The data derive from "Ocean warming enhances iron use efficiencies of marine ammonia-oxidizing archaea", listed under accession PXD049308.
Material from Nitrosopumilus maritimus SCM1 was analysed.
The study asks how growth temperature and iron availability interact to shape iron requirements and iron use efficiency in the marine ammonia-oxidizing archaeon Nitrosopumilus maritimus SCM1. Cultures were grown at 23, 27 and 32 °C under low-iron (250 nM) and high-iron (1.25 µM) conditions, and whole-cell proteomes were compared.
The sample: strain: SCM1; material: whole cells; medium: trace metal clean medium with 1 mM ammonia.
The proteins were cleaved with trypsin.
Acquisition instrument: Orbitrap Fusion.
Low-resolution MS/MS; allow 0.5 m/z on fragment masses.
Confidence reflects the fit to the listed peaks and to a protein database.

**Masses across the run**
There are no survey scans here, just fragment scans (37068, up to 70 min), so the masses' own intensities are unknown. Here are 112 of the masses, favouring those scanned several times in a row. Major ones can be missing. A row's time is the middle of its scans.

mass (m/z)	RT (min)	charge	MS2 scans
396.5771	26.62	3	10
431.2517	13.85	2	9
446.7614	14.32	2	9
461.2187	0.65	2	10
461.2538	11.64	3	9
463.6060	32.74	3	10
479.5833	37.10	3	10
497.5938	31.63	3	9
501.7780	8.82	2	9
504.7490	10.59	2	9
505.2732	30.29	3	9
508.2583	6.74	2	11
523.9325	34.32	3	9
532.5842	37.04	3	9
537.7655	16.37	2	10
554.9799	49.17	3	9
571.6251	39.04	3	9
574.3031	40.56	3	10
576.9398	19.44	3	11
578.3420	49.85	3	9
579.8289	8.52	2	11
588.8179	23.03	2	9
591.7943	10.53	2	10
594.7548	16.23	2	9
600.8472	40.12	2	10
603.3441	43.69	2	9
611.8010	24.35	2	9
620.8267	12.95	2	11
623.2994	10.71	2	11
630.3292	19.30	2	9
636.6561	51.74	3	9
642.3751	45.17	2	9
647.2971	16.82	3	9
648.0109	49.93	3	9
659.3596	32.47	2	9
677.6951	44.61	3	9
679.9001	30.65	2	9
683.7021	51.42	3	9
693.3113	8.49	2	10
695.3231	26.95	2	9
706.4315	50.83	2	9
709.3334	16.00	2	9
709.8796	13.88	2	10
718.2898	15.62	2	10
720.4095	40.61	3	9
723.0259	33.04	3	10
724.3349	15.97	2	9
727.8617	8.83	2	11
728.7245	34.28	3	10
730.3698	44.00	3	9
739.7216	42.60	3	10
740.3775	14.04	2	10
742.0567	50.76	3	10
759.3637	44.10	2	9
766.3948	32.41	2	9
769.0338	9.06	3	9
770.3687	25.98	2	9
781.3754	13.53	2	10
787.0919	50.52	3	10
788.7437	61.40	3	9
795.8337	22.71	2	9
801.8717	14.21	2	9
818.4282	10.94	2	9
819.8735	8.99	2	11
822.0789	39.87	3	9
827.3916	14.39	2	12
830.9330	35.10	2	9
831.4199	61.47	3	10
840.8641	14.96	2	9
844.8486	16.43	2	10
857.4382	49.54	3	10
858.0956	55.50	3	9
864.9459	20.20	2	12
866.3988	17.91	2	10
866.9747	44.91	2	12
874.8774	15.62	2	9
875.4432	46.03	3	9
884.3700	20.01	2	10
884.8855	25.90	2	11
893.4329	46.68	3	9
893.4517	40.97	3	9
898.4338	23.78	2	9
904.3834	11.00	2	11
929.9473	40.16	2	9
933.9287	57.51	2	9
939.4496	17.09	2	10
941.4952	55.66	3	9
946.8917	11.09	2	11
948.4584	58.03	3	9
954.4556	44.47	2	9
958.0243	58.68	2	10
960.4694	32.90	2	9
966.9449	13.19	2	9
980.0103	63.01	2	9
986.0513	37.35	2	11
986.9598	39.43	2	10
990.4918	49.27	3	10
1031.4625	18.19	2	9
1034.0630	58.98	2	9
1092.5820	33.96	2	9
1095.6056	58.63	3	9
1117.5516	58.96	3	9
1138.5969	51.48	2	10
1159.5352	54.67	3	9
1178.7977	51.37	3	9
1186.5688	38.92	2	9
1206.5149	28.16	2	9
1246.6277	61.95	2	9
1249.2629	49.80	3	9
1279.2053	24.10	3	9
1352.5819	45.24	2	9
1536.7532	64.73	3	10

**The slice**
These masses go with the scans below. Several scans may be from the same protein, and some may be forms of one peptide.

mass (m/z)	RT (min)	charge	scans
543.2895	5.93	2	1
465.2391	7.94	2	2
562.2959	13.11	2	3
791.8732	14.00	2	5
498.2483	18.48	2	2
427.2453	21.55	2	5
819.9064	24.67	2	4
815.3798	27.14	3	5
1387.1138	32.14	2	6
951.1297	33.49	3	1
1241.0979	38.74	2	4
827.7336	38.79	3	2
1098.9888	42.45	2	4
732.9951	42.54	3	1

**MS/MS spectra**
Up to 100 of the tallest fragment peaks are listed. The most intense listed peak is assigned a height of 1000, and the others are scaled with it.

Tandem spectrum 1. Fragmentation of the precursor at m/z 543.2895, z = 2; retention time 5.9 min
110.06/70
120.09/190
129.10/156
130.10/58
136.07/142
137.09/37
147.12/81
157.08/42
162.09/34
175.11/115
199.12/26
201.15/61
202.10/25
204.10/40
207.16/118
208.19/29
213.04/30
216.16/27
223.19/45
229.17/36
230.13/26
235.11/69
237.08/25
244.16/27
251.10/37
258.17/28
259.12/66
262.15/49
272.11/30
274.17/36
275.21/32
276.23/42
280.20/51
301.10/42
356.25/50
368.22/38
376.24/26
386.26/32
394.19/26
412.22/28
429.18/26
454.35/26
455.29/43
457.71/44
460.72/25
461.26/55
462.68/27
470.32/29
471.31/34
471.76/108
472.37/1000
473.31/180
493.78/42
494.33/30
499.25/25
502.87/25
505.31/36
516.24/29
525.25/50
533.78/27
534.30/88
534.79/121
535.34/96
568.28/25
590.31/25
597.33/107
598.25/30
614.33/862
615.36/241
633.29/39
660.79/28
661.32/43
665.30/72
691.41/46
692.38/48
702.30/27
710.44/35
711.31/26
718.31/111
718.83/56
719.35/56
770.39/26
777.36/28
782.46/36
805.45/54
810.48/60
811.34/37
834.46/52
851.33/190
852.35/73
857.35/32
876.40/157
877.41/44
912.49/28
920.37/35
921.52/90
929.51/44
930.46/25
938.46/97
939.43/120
Sequence: RDINDPVTR, almost certain
Labelled peaks: {"472.37": "y4", "614.33": "b5", "615.36": "b5 13C", "473.31": "y4 13C", "129.10": "a1", "175.11": "y1", "597.33": "b5-17", "534.30": "p-18^2", "810.48": "b7", "929.51": "y8", "276.23": "y2", "368.22": "b3-17", "811.34": "b7 13C", "598.25": "b5-17 13C", "272.11": "b2", "244.16": "a2", "454.35": "y4-18", "499.25": "b4", "930.46": "y8 13C"}

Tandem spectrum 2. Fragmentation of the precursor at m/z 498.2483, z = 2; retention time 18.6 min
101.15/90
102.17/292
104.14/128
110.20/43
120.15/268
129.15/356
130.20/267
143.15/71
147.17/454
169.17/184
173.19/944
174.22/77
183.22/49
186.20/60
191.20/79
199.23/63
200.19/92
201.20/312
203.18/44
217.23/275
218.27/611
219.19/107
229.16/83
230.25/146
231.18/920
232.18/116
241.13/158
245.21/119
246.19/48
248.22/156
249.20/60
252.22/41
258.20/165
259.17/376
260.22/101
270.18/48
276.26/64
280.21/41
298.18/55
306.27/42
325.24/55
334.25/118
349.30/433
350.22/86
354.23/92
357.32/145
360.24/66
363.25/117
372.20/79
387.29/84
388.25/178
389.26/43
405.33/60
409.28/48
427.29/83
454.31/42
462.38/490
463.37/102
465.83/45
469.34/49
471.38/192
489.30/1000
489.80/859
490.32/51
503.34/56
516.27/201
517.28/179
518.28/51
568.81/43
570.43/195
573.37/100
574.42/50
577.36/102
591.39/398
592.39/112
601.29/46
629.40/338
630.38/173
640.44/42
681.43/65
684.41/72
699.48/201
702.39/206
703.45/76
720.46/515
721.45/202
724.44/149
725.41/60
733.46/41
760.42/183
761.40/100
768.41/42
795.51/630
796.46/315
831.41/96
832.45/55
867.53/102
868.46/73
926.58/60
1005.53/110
Sequence: QFEELMAK, almost certain
Labelled peaks: {"489.30": "p-18^2", "218.27": "y2", "720.46": "y6", "462.38": "y4", "147.17": "y1", "349.30": "y3", "591.39": "y5", "259.17": "b2-17", "129.15": "y1-18", "629.40": "b5-18", "201.20": "y2-17", "120.15": "imm F", "702.39": "y6-18", "721.45": "y6 13C", "516.27": "b4-18", "760.42": "b6-18", "388.25": "b3-17", "258.20": "b2-18", "248.22": "a2", "104.14": "imm M", "592.39": "y5 13C", "463.37": "y4 13C", "867.53": "y7", "573.37": "y5-18", "831.41": "b7-18", "200.19": "y2-18", "101.15": "a1", "350.22": "y3 13C", "387.29": "b3-18", "868.46": "y7 13C", "276.26": "b2", "405.33": "b3", "389.26": "b3-17 13C"}

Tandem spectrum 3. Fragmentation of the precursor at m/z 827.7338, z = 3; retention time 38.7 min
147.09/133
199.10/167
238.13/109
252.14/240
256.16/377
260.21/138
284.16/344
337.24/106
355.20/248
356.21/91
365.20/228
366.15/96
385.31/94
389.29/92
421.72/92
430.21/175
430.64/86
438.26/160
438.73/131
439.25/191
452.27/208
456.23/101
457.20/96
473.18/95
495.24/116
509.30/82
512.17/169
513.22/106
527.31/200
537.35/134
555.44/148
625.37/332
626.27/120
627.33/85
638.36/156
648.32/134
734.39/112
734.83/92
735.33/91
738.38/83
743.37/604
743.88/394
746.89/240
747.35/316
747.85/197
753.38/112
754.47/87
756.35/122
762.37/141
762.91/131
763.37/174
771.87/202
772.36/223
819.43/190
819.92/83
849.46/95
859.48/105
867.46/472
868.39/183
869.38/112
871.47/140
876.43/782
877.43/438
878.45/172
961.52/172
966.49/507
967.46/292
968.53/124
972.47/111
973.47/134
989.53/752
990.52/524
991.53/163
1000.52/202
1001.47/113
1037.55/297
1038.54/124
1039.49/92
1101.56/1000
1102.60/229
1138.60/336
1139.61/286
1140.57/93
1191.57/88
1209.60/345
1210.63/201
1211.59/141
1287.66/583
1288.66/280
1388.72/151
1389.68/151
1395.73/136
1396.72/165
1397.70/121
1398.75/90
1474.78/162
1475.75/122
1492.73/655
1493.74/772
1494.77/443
Sequence: GGHIPDANNIPWATAVNDADGTFK, almost certain
Labelled peaks: {"876.43": "b9", "989.53": "b10", "1492.73": "y14", "990.52": "b10 13C", "966.49": "y9", "867.46": "y8", "877.43": "b9 13C", "1209.60": "y12", "284.16": "y5^2", "1138.60": "y11", "747.35": "y14^2", "1037.55": "y10", "967.46": "y9 13C", "1139.61": "y11 13C", "252.14": "b3", "365.20": "b4", "452.27": "y4", "1210.63": "y12 13C", "868.39": "y8 13C", "961.52": "a10", "638.36": "y6", "762.37": "b8", "1395.73": "y13", "648.32": "b7", "147.09": "y1", "438.73": "b9^2", "1038.54": "y10 13C", "495.24": "b10^2", "734.39": "a8", "753.38": "y7", "972.47": "b10-17", "337.24": "a4", "849.46": "y8-18"}

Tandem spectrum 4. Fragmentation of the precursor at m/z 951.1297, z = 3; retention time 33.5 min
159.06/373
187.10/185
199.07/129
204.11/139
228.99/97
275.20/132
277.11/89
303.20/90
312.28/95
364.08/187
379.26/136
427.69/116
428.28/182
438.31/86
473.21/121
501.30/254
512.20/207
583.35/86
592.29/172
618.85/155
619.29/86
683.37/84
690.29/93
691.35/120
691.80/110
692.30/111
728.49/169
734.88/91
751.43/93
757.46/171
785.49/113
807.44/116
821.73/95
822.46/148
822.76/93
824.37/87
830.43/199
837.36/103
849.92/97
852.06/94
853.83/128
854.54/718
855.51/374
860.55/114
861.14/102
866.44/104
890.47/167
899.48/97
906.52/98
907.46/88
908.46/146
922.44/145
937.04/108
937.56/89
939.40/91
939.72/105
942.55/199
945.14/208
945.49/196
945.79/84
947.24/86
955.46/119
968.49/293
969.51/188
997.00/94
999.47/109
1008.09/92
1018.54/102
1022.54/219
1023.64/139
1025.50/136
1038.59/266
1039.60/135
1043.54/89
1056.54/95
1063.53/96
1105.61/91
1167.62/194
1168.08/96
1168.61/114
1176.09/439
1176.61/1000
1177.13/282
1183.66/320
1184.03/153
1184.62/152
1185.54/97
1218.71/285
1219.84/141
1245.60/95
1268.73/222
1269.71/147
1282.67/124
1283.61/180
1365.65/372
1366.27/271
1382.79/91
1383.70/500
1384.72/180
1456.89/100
Sequence: (ac)-SYAHPEVLVDTEWVSQNPPNENRK, almost certain
Labelled peaks: {"854.54": "y7", "1383.70": "b12", "1176.09": "y20^2", "855.51": "y7 13C", "159.06": "imm W", "1365.65": "b12-18", "1183.66": "y10", "968.49": "y8", "1038.59": "b9", "501.30": "b4", "942.55": "b16^2", "945.49": "p-18^3", "969.51": "y8 13C", "1384.72": "b12 13C", "757.46": "y6", "379.26": "y6^2", "1039.60": "b9 13C", "275.20": "b2-18", "1282.67": "y11", "785.49": "b13^2", "999.47": "b17^2", "849.92": "y14^2", "734.88": "y12^2", "303.20": "y2"}

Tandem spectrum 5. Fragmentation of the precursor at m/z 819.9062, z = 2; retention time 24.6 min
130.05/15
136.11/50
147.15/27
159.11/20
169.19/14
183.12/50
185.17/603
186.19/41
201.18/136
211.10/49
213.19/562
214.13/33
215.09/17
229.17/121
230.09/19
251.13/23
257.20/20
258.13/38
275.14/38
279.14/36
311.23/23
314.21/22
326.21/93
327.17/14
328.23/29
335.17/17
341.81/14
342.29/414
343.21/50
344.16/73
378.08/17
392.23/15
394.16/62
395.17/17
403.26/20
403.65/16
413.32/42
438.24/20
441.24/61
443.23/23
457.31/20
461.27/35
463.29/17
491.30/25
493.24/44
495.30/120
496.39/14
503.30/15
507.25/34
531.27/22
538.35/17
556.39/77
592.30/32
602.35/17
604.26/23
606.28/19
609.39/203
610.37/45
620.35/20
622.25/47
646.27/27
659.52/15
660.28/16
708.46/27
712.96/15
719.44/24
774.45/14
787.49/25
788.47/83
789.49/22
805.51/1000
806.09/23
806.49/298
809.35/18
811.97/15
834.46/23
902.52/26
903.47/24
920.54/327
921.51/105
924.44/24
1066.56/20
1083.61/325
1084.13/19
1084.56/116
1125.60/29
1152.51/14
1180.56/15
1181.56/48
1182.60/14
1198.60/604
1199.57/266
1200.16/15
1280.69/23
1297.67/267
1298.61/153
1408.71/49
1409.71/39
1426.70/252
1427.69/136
Sequence: LVEVDYDPVNGYQK, almost certain
Labelled peaks: {"805.51": "y7", "1198.60": "y10", "185.17": "a2", "213.19": "b2", "342.29": "b3", "920.54": "y8", "1083.61": "y9", "1297.67": "y11", "1199.57": "y10 13C", "1426.70": "y12", "609.39": "y5", "1298.61": "y11 13C", "1427.69": "y12 13C", "495.30": "y4", "921.51": "y8 13C", "788.47": "y7-17", "556.39": "b5", "441.24": "b4", "136.11": "imm Y", "1408.71": "y12-18", "1181.56": "y10-17", "610.37": "y5 13C", "413.32": "a4", "275.14": "y2", "258.13": "y2-17", "592.30": "y5-17", "147.15": "y1", "708.46": "y6", "902.52": "y8-18", "787.49": "y7-18", "719.44": "b6", "1280.69": "y11-17", "834.46": "b7", "789.49": "y7-17 13C", "314.21": "a3", "257.20": "y2-18", "496.39": "y4 13C", "1182.60": "y10-17 13C"}

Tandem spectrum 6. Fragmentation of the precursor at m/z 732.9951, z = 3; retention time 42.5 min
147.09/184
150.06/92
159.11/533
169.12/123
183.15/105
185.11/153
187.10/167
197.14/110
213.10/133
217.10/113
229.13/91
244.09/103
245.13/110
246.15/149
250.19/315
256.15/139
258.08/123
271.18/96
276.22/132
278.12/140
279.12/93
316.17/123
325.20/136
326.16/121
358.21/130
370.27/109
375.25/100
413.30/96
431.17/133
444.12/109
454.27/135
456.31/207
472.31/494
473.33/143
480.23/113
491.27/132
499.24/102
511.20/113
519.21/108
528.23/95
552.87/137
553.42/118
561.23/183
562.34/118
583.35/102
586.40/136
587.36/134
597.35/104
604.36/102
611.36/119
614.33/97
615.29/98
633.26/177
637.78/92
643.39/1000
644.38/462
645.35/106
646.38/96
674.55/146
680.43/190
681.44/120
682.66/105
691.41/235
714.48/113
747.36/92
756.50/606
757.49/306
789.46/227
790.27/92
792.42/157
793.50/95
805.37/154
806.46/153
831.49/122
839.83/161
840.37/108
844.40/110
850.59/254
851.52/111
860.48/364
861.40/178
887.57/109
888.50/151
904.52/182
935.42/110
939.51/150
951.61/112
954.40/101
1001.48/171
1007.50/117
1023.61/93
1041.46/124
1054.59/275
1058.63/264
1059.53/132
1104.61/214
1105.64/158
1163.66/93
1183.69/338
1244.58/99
Sequence: NYDGSWTEWGNMIGNPVEK, almost certain
Labelled peaks: {"643.39": "y6", "756.50": "y7", "159.11": "imm W", "472.31": "y4", "644.38": "y6 13C", "250.19": "a2", "757.49": "y7 13C", "1058.63": "y10", "147.09": "y1", "1001.48": "y9", "473.33": "y4 13C", "278.12": "b2", "586.40": "y5", "454.27": "y4-18", "276.22": "y2", "1059.53": "y10 13C", "358.21": "y3-17", "935.42": "b8-18", "887.57": "y8", "519.21": "b5-18", "375.25": "y3", "1244.58": "y11"}

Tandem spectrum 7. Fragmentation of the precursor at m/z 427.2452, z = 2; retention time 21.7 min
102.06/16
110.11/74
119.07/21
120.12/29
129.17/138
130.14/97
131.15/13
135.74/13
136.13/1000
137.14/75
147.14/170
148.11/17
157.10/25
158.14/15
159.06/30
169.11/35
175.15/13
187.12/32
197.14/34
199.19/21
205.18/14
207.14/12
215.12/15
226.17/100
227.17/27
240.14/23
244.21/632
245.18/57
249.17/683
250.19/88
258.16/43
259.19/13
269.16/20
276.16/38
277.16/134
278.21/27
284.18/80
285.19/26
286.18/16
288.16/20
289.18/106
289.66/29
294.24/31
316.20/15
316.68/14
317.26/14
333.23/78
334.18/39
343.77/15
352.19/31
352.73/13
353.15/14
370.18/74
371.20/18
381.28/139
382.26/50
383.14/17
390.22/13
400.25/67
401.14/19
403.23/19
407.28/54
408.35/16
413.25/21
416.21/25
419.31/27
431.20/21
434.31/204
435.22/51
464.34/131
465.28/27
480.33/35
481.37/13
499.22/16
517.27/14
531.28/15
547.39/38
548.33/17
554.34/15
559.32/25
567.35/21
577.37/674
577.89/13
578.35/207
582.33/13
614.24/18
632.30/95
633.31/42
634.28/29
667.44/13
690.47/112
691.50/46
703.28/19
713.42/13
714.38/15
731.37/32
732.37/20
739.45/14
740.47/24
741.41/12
Sequence: YLLGYPK, almost certain
Labelled peaks: {"249.17": "a2", "577.37": "y5", "244.21": "y2", "147.14": "y1", "129.17": "y1-18", "277.16": "b2", "464.34": "y4", "690.47": "y6", "289.18": "y5^2", "226.17": "y2-18", "407.28": "y3", "691.50": "y6 13C", "465.28": "y4 13C", "559.32": "y5-18", "408.35": "y3 13C"}

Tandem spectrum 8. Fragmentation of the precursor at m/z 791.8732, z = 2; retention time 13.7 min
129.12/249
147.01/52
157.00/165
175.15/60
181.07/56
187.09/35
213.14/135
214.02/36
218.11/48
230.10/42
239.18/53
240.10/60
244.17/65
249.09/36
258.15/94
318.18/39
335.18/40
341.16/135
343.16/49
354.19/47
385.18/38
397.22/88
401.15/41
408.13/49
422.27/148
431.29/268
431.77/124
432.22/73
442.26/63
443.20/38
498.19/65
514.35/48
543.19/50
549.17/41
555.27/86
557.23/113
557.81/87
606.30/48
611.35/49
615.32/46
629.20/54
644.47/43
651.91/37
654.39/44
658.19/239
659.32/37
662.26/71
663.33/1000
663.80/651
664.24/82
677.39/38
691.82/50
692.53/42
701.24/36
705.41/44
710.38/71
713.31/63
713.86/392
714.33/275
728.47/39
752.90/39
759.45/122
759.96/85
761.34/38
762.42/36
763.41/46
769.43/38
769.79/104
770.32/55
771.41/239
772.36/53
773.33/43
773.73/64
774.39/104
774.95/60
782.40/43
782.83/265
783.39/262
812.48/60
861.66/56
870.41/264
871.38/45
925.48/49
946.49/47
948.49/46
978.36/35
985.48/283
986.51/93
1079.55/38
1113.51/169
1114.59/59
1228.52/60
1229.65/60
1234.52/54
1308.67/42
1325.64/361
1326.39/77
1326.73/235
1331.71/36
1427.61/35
Sequence: GVTPDKDVIC(cam)YC(cam)R, almost certain
Labelled peaks: {"663.33": "y10^2", "713.86": "y11^2", "1325.64": "y10", "985.48": "y7", "782.83": "p-18^2", "870.41": "y6", "129.12": "a2", "771.41": "y5", "658.19": "y4", "1113.51": "y8", "157.00": "b2", "557.23": "y8^2", "258.15": "b3", "986.51": "y7 13C", "498.19": "y3", "713.31": "b7", "442.26": "a5", "812.48": "b8", "240.10": "b3-18", "175.15": "y1", "1228.52": "y9", "1114.59": "y8 13C", "772.36": "y5 13C", "925.48": "b9", "763.41": "y12^2", "871.38": "y6 13C", "230.10": "a3", "1308.67": "y10-17", "335.18": "y2", "318.18": "y2-17", "659.32": "y4 13C"}

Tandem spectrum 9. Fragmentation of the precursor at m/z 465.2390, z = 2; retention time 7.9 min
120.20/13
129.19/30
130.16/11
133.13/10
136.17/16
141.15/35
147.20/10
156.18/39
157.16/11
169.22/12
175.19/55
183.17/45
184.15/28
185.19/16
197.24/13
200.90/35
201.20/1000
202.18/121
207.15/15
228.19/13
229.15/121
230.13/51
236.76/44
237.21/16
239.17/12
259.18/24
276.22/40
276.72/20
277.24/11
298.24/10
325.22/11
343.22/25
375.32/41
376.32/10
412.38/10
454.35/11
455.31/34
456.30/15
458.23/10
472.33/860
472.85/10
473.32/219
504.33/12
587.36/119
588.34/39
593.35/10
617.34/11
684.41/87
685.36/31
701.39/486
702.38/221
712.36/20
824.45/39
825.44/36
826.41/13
Compared with scan 1, the neutral mass is about 156.10 Da lighter. Recurring here: that scan's y1, y2 and y4. Moved by the same mass: scan 1's b4 to 343.22 (b3 here).
Sequence: DINDPVTR, almost certain
Labelled peaks: {"201.20": "a2", "472.33": "y4", "701.39": "y6", "702.38": "y6 13C", "229.15": "b2", "587.36": "y5", "684.41": "y6-17", "175.19": "y1", "236.76": "y4^2", "375.32": "y3", "276.22": "y2", "588.34": "y5 13C", "455.31": "y4-17", "685.36": "y6-17 13C", "343.22": "b3", "259.18": "y2-17", "376.32": "y3 13C"}

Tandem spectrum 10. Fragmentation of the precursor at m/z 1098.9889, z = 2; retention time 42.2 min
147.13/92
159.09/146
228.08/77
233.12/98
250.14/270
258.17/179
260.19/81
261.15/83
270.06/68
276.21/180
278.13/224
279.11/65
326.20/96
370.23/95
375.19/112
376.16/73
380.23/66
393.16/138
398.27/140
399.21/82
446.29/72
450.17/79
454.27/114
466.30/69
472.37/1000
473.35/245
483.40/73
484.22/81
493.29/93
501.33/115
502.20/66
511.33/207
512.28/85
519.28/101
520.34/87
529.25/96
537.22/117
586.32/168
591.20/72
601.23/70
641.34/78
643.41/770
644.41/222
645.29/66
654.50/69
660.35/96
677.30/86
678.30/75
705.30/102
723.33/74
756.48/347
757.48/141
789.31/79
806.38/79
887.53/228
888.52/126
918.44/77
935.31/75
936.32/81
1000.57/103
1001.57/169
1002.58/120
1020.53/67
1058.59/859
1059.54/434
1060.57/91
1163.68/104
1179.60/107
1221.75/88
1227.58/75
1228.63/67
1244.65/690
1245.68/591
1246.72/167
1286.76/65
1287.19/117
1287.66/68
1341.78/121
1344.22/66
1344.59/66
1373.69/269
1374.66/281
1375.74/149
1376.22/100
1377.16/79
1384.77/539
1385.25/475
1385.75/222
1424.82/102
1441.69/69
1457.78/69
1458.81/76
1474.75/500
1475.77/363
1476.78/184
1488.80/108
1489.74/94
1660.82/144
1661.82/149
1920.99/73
Same neutral mass as scan 6, in a different charge state and at about the same time. Recurring here: scan 6's y4, y5, y6, y7, y8, y9, y10 and y11.
Sequence: NYDGSWTEWGNMIGNPVEK, almost certain
Labelled peaks: {"472.37": "y4", "1058.59": "y10", "643.41": "y6", "1244.65": "y11", "1245.68": "y11 13C", "1474.75": "y13", "1059.54": "y10 13C", "1475.77": "y13 13C", "756.48": "y7", "1374.66": "y12 13C", "250.14": "a2", "1373.69": "y12", "473.35": "y4 13C", "887.53": "y8", "278.13": "b2", "644.41": "y6 13C", "276.21": "y2", "258.17": "y2-18", "1001.57": "y9", "586.32": "y5", "1661.82": "y14 13C", "159.09": "imm W", "1660.82": "y14", "757.48": "y7 13C", "393.16": "b3", "888.52": "y8 13C", "1002.58": "y9 13C", "537.22": "b5", "501.33": "y9^2", "454.27": "y4-18", "375.19": "b3-18 or y3", "705.30": "b6-18", "519.28": "b5-18", "147.13": "y1", "261.15": "b2-17", "260.19": "b2-18", "936.32": "b8-17", "806.38": "b7-18", "450.17": "b4", "1458.81": "y13-17 13C", "935.31": "b8-18", "1227.58": "y11-17", "723.33": "b6", "1457.78": "y13-17", "1441.69": "b12", "1228.63": "y11-17 13C"}

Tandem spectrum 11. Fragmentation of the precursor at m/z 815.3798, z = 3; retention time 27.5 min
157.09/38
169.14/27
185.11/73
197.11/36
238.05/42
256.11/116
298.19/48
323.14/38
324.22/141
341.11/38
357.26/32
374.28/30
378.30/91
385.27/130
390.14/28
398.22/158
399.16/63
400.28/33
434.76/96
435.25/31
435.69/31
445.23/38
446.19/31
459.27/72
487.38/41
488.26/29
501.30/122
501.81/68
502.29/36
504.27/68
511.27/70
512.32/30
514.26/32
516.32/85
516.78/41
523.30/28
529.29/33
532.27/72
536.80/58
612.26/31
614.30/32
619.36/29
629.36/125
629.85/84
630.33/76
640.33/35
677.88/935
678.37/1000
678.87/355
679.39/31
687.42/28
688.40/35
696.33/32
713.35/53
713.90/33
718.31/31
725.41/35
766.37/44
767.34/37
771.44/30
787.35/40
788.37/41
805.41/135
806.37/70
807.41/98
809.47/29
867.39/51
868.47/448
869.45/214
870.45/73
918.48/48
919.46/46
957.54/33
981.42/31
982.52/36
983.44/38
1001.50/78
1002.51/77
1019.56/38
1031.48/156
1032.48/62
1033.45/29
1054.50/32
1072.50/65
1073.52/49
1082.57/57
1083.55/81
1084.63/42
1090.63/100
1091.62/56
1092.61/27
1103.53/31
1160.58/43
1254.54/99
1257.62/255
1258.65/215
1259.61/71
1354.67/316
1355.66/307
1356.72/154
Sequence: SPAEFSGEITAPPEYPMEHAQR, almost certain
Labelled peaks: {"677.88": "y11^2", "868.47": "y7", "1354.67": "y11", "1355.66": "y11 13C", "1257.62": "y10", "1258.65": "y10 13C", "869.45": "y7 13C", "1031.48": "y8", "805.41": "b8", "385.27": "b4", "629.36": "y10^2", "256.11": "b3", "1090.63": "b11", "434.76": "y7^2", "516.32": "y8^2", "1001.50": "b10-18", "185.11": "b2", "532.27": "b5", "511.27": "y4", "806.37": "b8 13C", "1072.50": "b11-18", "1032.48": "y8 13C", "1091.62": "b11 13C", "713.35": "y12^2", "1073.52": "b11-18 13C", "918.48": "b9", "1160.58": "y9", "787.35": "b8-18", "1019.56": "b10", "640.33": "y5", "514.26": "b5-18", "771.44": "y6", "512.32": "y4 13C", "374.28": "y3", "619.36": "b6"}

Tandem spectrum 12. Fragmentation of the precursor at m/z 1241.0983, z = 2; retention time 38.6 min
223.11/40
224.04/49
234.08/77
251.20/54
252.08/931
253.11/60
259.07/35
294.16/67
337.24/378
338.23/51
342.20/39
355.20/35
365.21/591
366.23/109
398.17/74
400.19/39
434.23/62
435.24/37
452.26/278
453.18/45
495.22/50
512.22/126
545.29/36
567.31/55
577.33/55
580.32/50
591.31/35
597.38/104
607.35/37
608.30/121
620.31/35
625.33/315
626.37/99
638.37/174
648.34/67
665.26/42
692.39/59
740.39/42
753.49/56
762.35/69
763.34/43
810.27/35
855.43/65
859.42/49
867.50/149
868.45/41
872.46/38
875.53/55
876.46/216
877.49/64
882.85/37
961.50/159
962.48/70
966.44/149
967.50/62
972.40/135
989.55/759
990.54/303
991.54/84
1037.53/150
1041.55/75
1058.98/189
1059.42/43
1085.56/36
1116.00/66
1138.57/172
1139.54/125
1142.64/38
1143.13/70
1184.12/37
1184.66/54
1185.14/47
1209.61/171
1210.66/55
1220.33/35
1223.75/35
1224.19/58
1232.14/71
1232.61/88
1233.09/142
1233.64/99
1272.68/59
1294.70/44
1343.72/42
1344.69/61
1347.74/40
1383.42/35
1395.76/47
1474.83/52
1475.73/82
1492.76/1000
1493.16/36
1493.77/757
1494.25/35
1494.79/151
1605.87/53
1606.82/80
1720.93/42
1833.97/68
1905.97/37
The same neutral mass as scan 3, at another charge and at about the same time. Shared peaks include scan 3's y7, y8, y9, y10, y11, y12, y13 and y14.
Sequence: GGHIPDANNIPWATAVNDADGTFK, almost certain
Labelled peaks: {"1492.76": "y14", "252.08": "b3", "989.55": "b10", "365.21": "b4", "337.24": "a4", "990.54": "b10 13C", "452.26": "y4", "876.46": "b9", "1058.98": "y20^2", "638.37": "y6", "1138.57": "y11", "1209.61": "y12", "961.50": "a10", "1037.53": "y10", "867.50": "y8", "966.44": "y9", "972.40": "b10-17", "1139.54": "y11 13C", "366.23": "b4 13C", "1475.73": "y14-17", "234.08": "b3-18", "1232.14": "p-18^2", "762.35": "b8", "1833.97": "y17", "648.34": "b7", "294.16": "y2", "877.49": "b9 13C", "967.50": "y9 13C", "1272.68": "b12", "753.49": "y7", "1210.66": "y12 13C", "577.33": "b6", "567.31": "y5", "1605.87": "y15", "1474.83": "y14-18", "859.42": "b9-17", "1395.76": "y13", "453.18": "y4 13C", "763.34": "b8 13C", "1343.72": "b13", "868.45": "y8 13C", "1184.12": "y22^2"}

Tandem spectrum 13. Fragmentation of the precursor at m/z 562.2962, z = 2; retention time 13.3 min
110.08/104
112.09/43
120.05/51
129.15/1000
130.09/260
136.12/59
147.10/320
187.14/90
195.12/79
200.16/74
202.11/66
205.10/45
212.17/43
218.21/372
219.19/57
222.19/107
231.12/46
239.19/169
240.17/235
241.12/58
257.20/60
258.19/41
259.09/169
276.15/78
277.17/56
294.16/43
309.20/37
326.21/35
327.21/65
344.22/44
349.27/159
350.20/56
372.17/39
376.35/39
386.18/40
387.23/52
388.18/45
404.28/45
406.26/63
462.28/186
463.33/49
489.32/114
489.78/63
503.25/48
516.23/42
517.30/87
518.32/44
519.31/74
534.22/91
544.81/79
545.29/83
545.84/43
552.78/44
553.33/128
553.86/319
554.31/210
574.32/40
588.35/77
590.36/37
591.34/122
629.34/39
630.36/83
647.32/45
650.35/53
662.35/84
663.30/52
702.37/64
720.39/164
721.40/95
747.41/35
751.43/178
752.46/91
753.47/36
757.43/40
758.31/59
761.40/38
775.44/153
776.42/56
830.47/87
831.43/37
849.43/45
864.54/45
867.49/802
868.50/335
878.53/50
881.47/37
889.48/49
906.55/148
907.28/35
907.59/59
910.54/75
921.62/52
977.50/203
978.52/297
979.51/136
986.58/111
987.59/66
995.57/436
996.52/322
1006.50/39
Compared with scan 2, this peptide measures about 128.10 Da heavier. The peaks in common include scan 2's y1, y2, y3, y4, y5, y6 and y7. Moved by the same mass: scan 2's b2 to 404.28 (b3 here).
Sequence: KQFEELMAK, almost certain
Labelled peaks: {"129.15": "y1-18", "867.49": "y7", "995.57": "y8", "218.21": "y2", "868.50": "y7 13C", "996.52": "y8 13C", "147.10": "y1", "978.52": "y8-17", "240.17": "b2-17", "977.50": "b8", "462.28": "y4", "239.19": "b2-18", "720.39": "y6", "349.27": "y3", "775.44": "b6", "906.55": "b7", "979.51": "y8-17 13C", "553.33": "p-18^2", "591.34": "y5", "489.32": "b8^2 or y8-18^2", "721.40": "y6 13C", "662.35": "b5", "200.16": "y2-18", "702.37": "y6-18", "257.20": "b2", "758.31": "b6-17", "776.42": "b6 13C", "350.20": "y3 13C", "387.23": "b3-17", "120.05": "imm F", "463.33": "y4 13C", "889.48": "b7-17", "404.28": "b3", "849.43": "y7-18", "516.23": "b4-17", "386.18": "b3-18", "574.32": "y5-17", "757.43": "b6-18", "376.35": "a3", "747.41": "a6"}

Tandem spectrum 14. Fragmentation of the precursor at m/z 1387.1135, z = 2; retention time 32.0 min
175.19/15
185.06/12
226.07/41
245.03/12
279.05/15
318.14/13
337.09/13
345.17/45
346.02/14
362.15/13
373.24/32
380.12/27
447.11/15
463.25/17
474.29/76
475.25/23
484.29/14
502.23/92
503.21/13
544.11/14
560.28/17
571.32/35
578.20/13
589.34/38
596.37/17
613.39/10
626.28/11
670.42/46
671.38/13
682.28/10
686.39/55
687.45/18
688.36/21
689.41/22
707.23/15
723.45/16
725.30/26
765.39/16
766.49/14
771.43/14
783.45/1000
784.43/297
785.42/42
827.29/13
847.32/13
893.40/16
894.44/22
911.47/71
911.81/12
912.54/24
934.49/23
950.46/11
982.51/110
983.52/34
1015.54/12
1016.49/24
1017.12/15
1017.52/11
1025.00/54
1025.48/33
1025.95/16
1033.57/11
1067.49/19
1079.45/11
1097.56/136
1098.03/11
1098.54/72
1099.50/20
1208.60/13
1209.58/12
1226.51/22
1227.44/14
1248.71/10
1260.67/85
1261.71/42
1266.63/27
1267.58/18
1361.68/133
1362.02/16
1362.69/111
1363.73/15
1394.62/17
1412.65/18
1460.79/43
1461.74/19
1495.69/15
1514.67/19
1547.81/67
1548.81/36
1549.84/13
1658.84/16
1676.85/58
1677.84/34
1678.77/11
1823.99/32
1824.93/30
Sequence: DYTTDEPQFESVTYDAQPPDEGLR, almost certain
Labelled peaks: {"783.45": "y7", "784.43": "y7 13C", "1097.56": "y10 or b9", "1361.68": "y12", "982.51": "y9", "1260.67": "y11", "474.29": "y4", "911.47": "y8", "1547.81": "y14", "686.39": "y6", "1025.00": "y18^2", "345.17": "y3", "1460.79": "y13", "1261.71": "y11 13C", "589.34": "y5", "1548.81": "y14 13C", "571.32": "y5-18", "983.52": "y9 13C", "1823.99": "y16", "1824.93": "y16 13C", "380.12": "b3", "725.30": "b6", "475.25": "y4 13C", "894.44": "y8-17", "1226.51": "b10", "1461.74": "y13 13C", "687.45": "y6 13C", "1227.44": "b10 13C"}

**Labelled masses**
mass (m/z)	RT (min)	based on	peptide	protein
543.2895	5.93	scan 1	RDINDPVTR	Sulfurtransferase (A9A5D8)
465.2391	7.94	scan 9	DINDPVTR	Sulfurtransferase (A9A5D8)
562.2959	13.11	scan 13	KQFEELMAK	Sulfurtransferase (A9A5D8)
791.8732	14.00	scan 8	GVTPDKDVIC(cam)YC(cam)R	Sulfurtransferase (A9A5D8)
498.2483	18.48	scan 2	QFEELMAK	Sulfurtransferase (A9A5D8)
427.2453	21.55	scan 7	YLLGYPK	Sulfurtransferase (A9A5D8)
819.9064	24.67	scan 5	LVEVDYDPVNGYQK	Sulfurtransferase (A9A5D8)
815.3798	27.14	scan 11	SPAEFSGEITAPPEYPMEHAQR	Sulfurtransferase (A9A5D8)
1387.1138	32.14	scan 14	DYTTDEPQFESVTYDAQPPDEGLR	Sulfurtransferase (A9A5D8)
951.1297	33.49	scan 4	(ac)-SYAHPEVLVDTEWVSQNPPNENRK	Sulfurtransferase (A9A5D8)
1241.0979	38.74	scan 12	GGHIPDANNIPWATAVNDADGTFK	Sulfurtransferase (A9A5D8)
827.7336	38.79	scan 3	GGHIPDANNIPWATAVNDADGTFK	Sulfurtransferase (A9A5D8)
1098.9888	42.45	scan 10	NYDGSWTEWGNMIGNPVEK	Sulfurtransferase (A9A5D8)
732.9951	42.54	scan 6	NYDGSWTEWGNMIGNPVEK	Sulfurtransferase (A9A5D8)

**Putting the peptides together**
- Scans 1, 2, 3, 4, 5, 6, 7, 8, 9, 10, 11, 12, 13 and 14: 12 peptides of Sulfurtransferase (Nmar_0441, A9A5D8). These scans cover residues 2-39, 52-60, 66-74, 125-148, 170-215, 228-240, 254-260 and 263-281 of its 281 residues.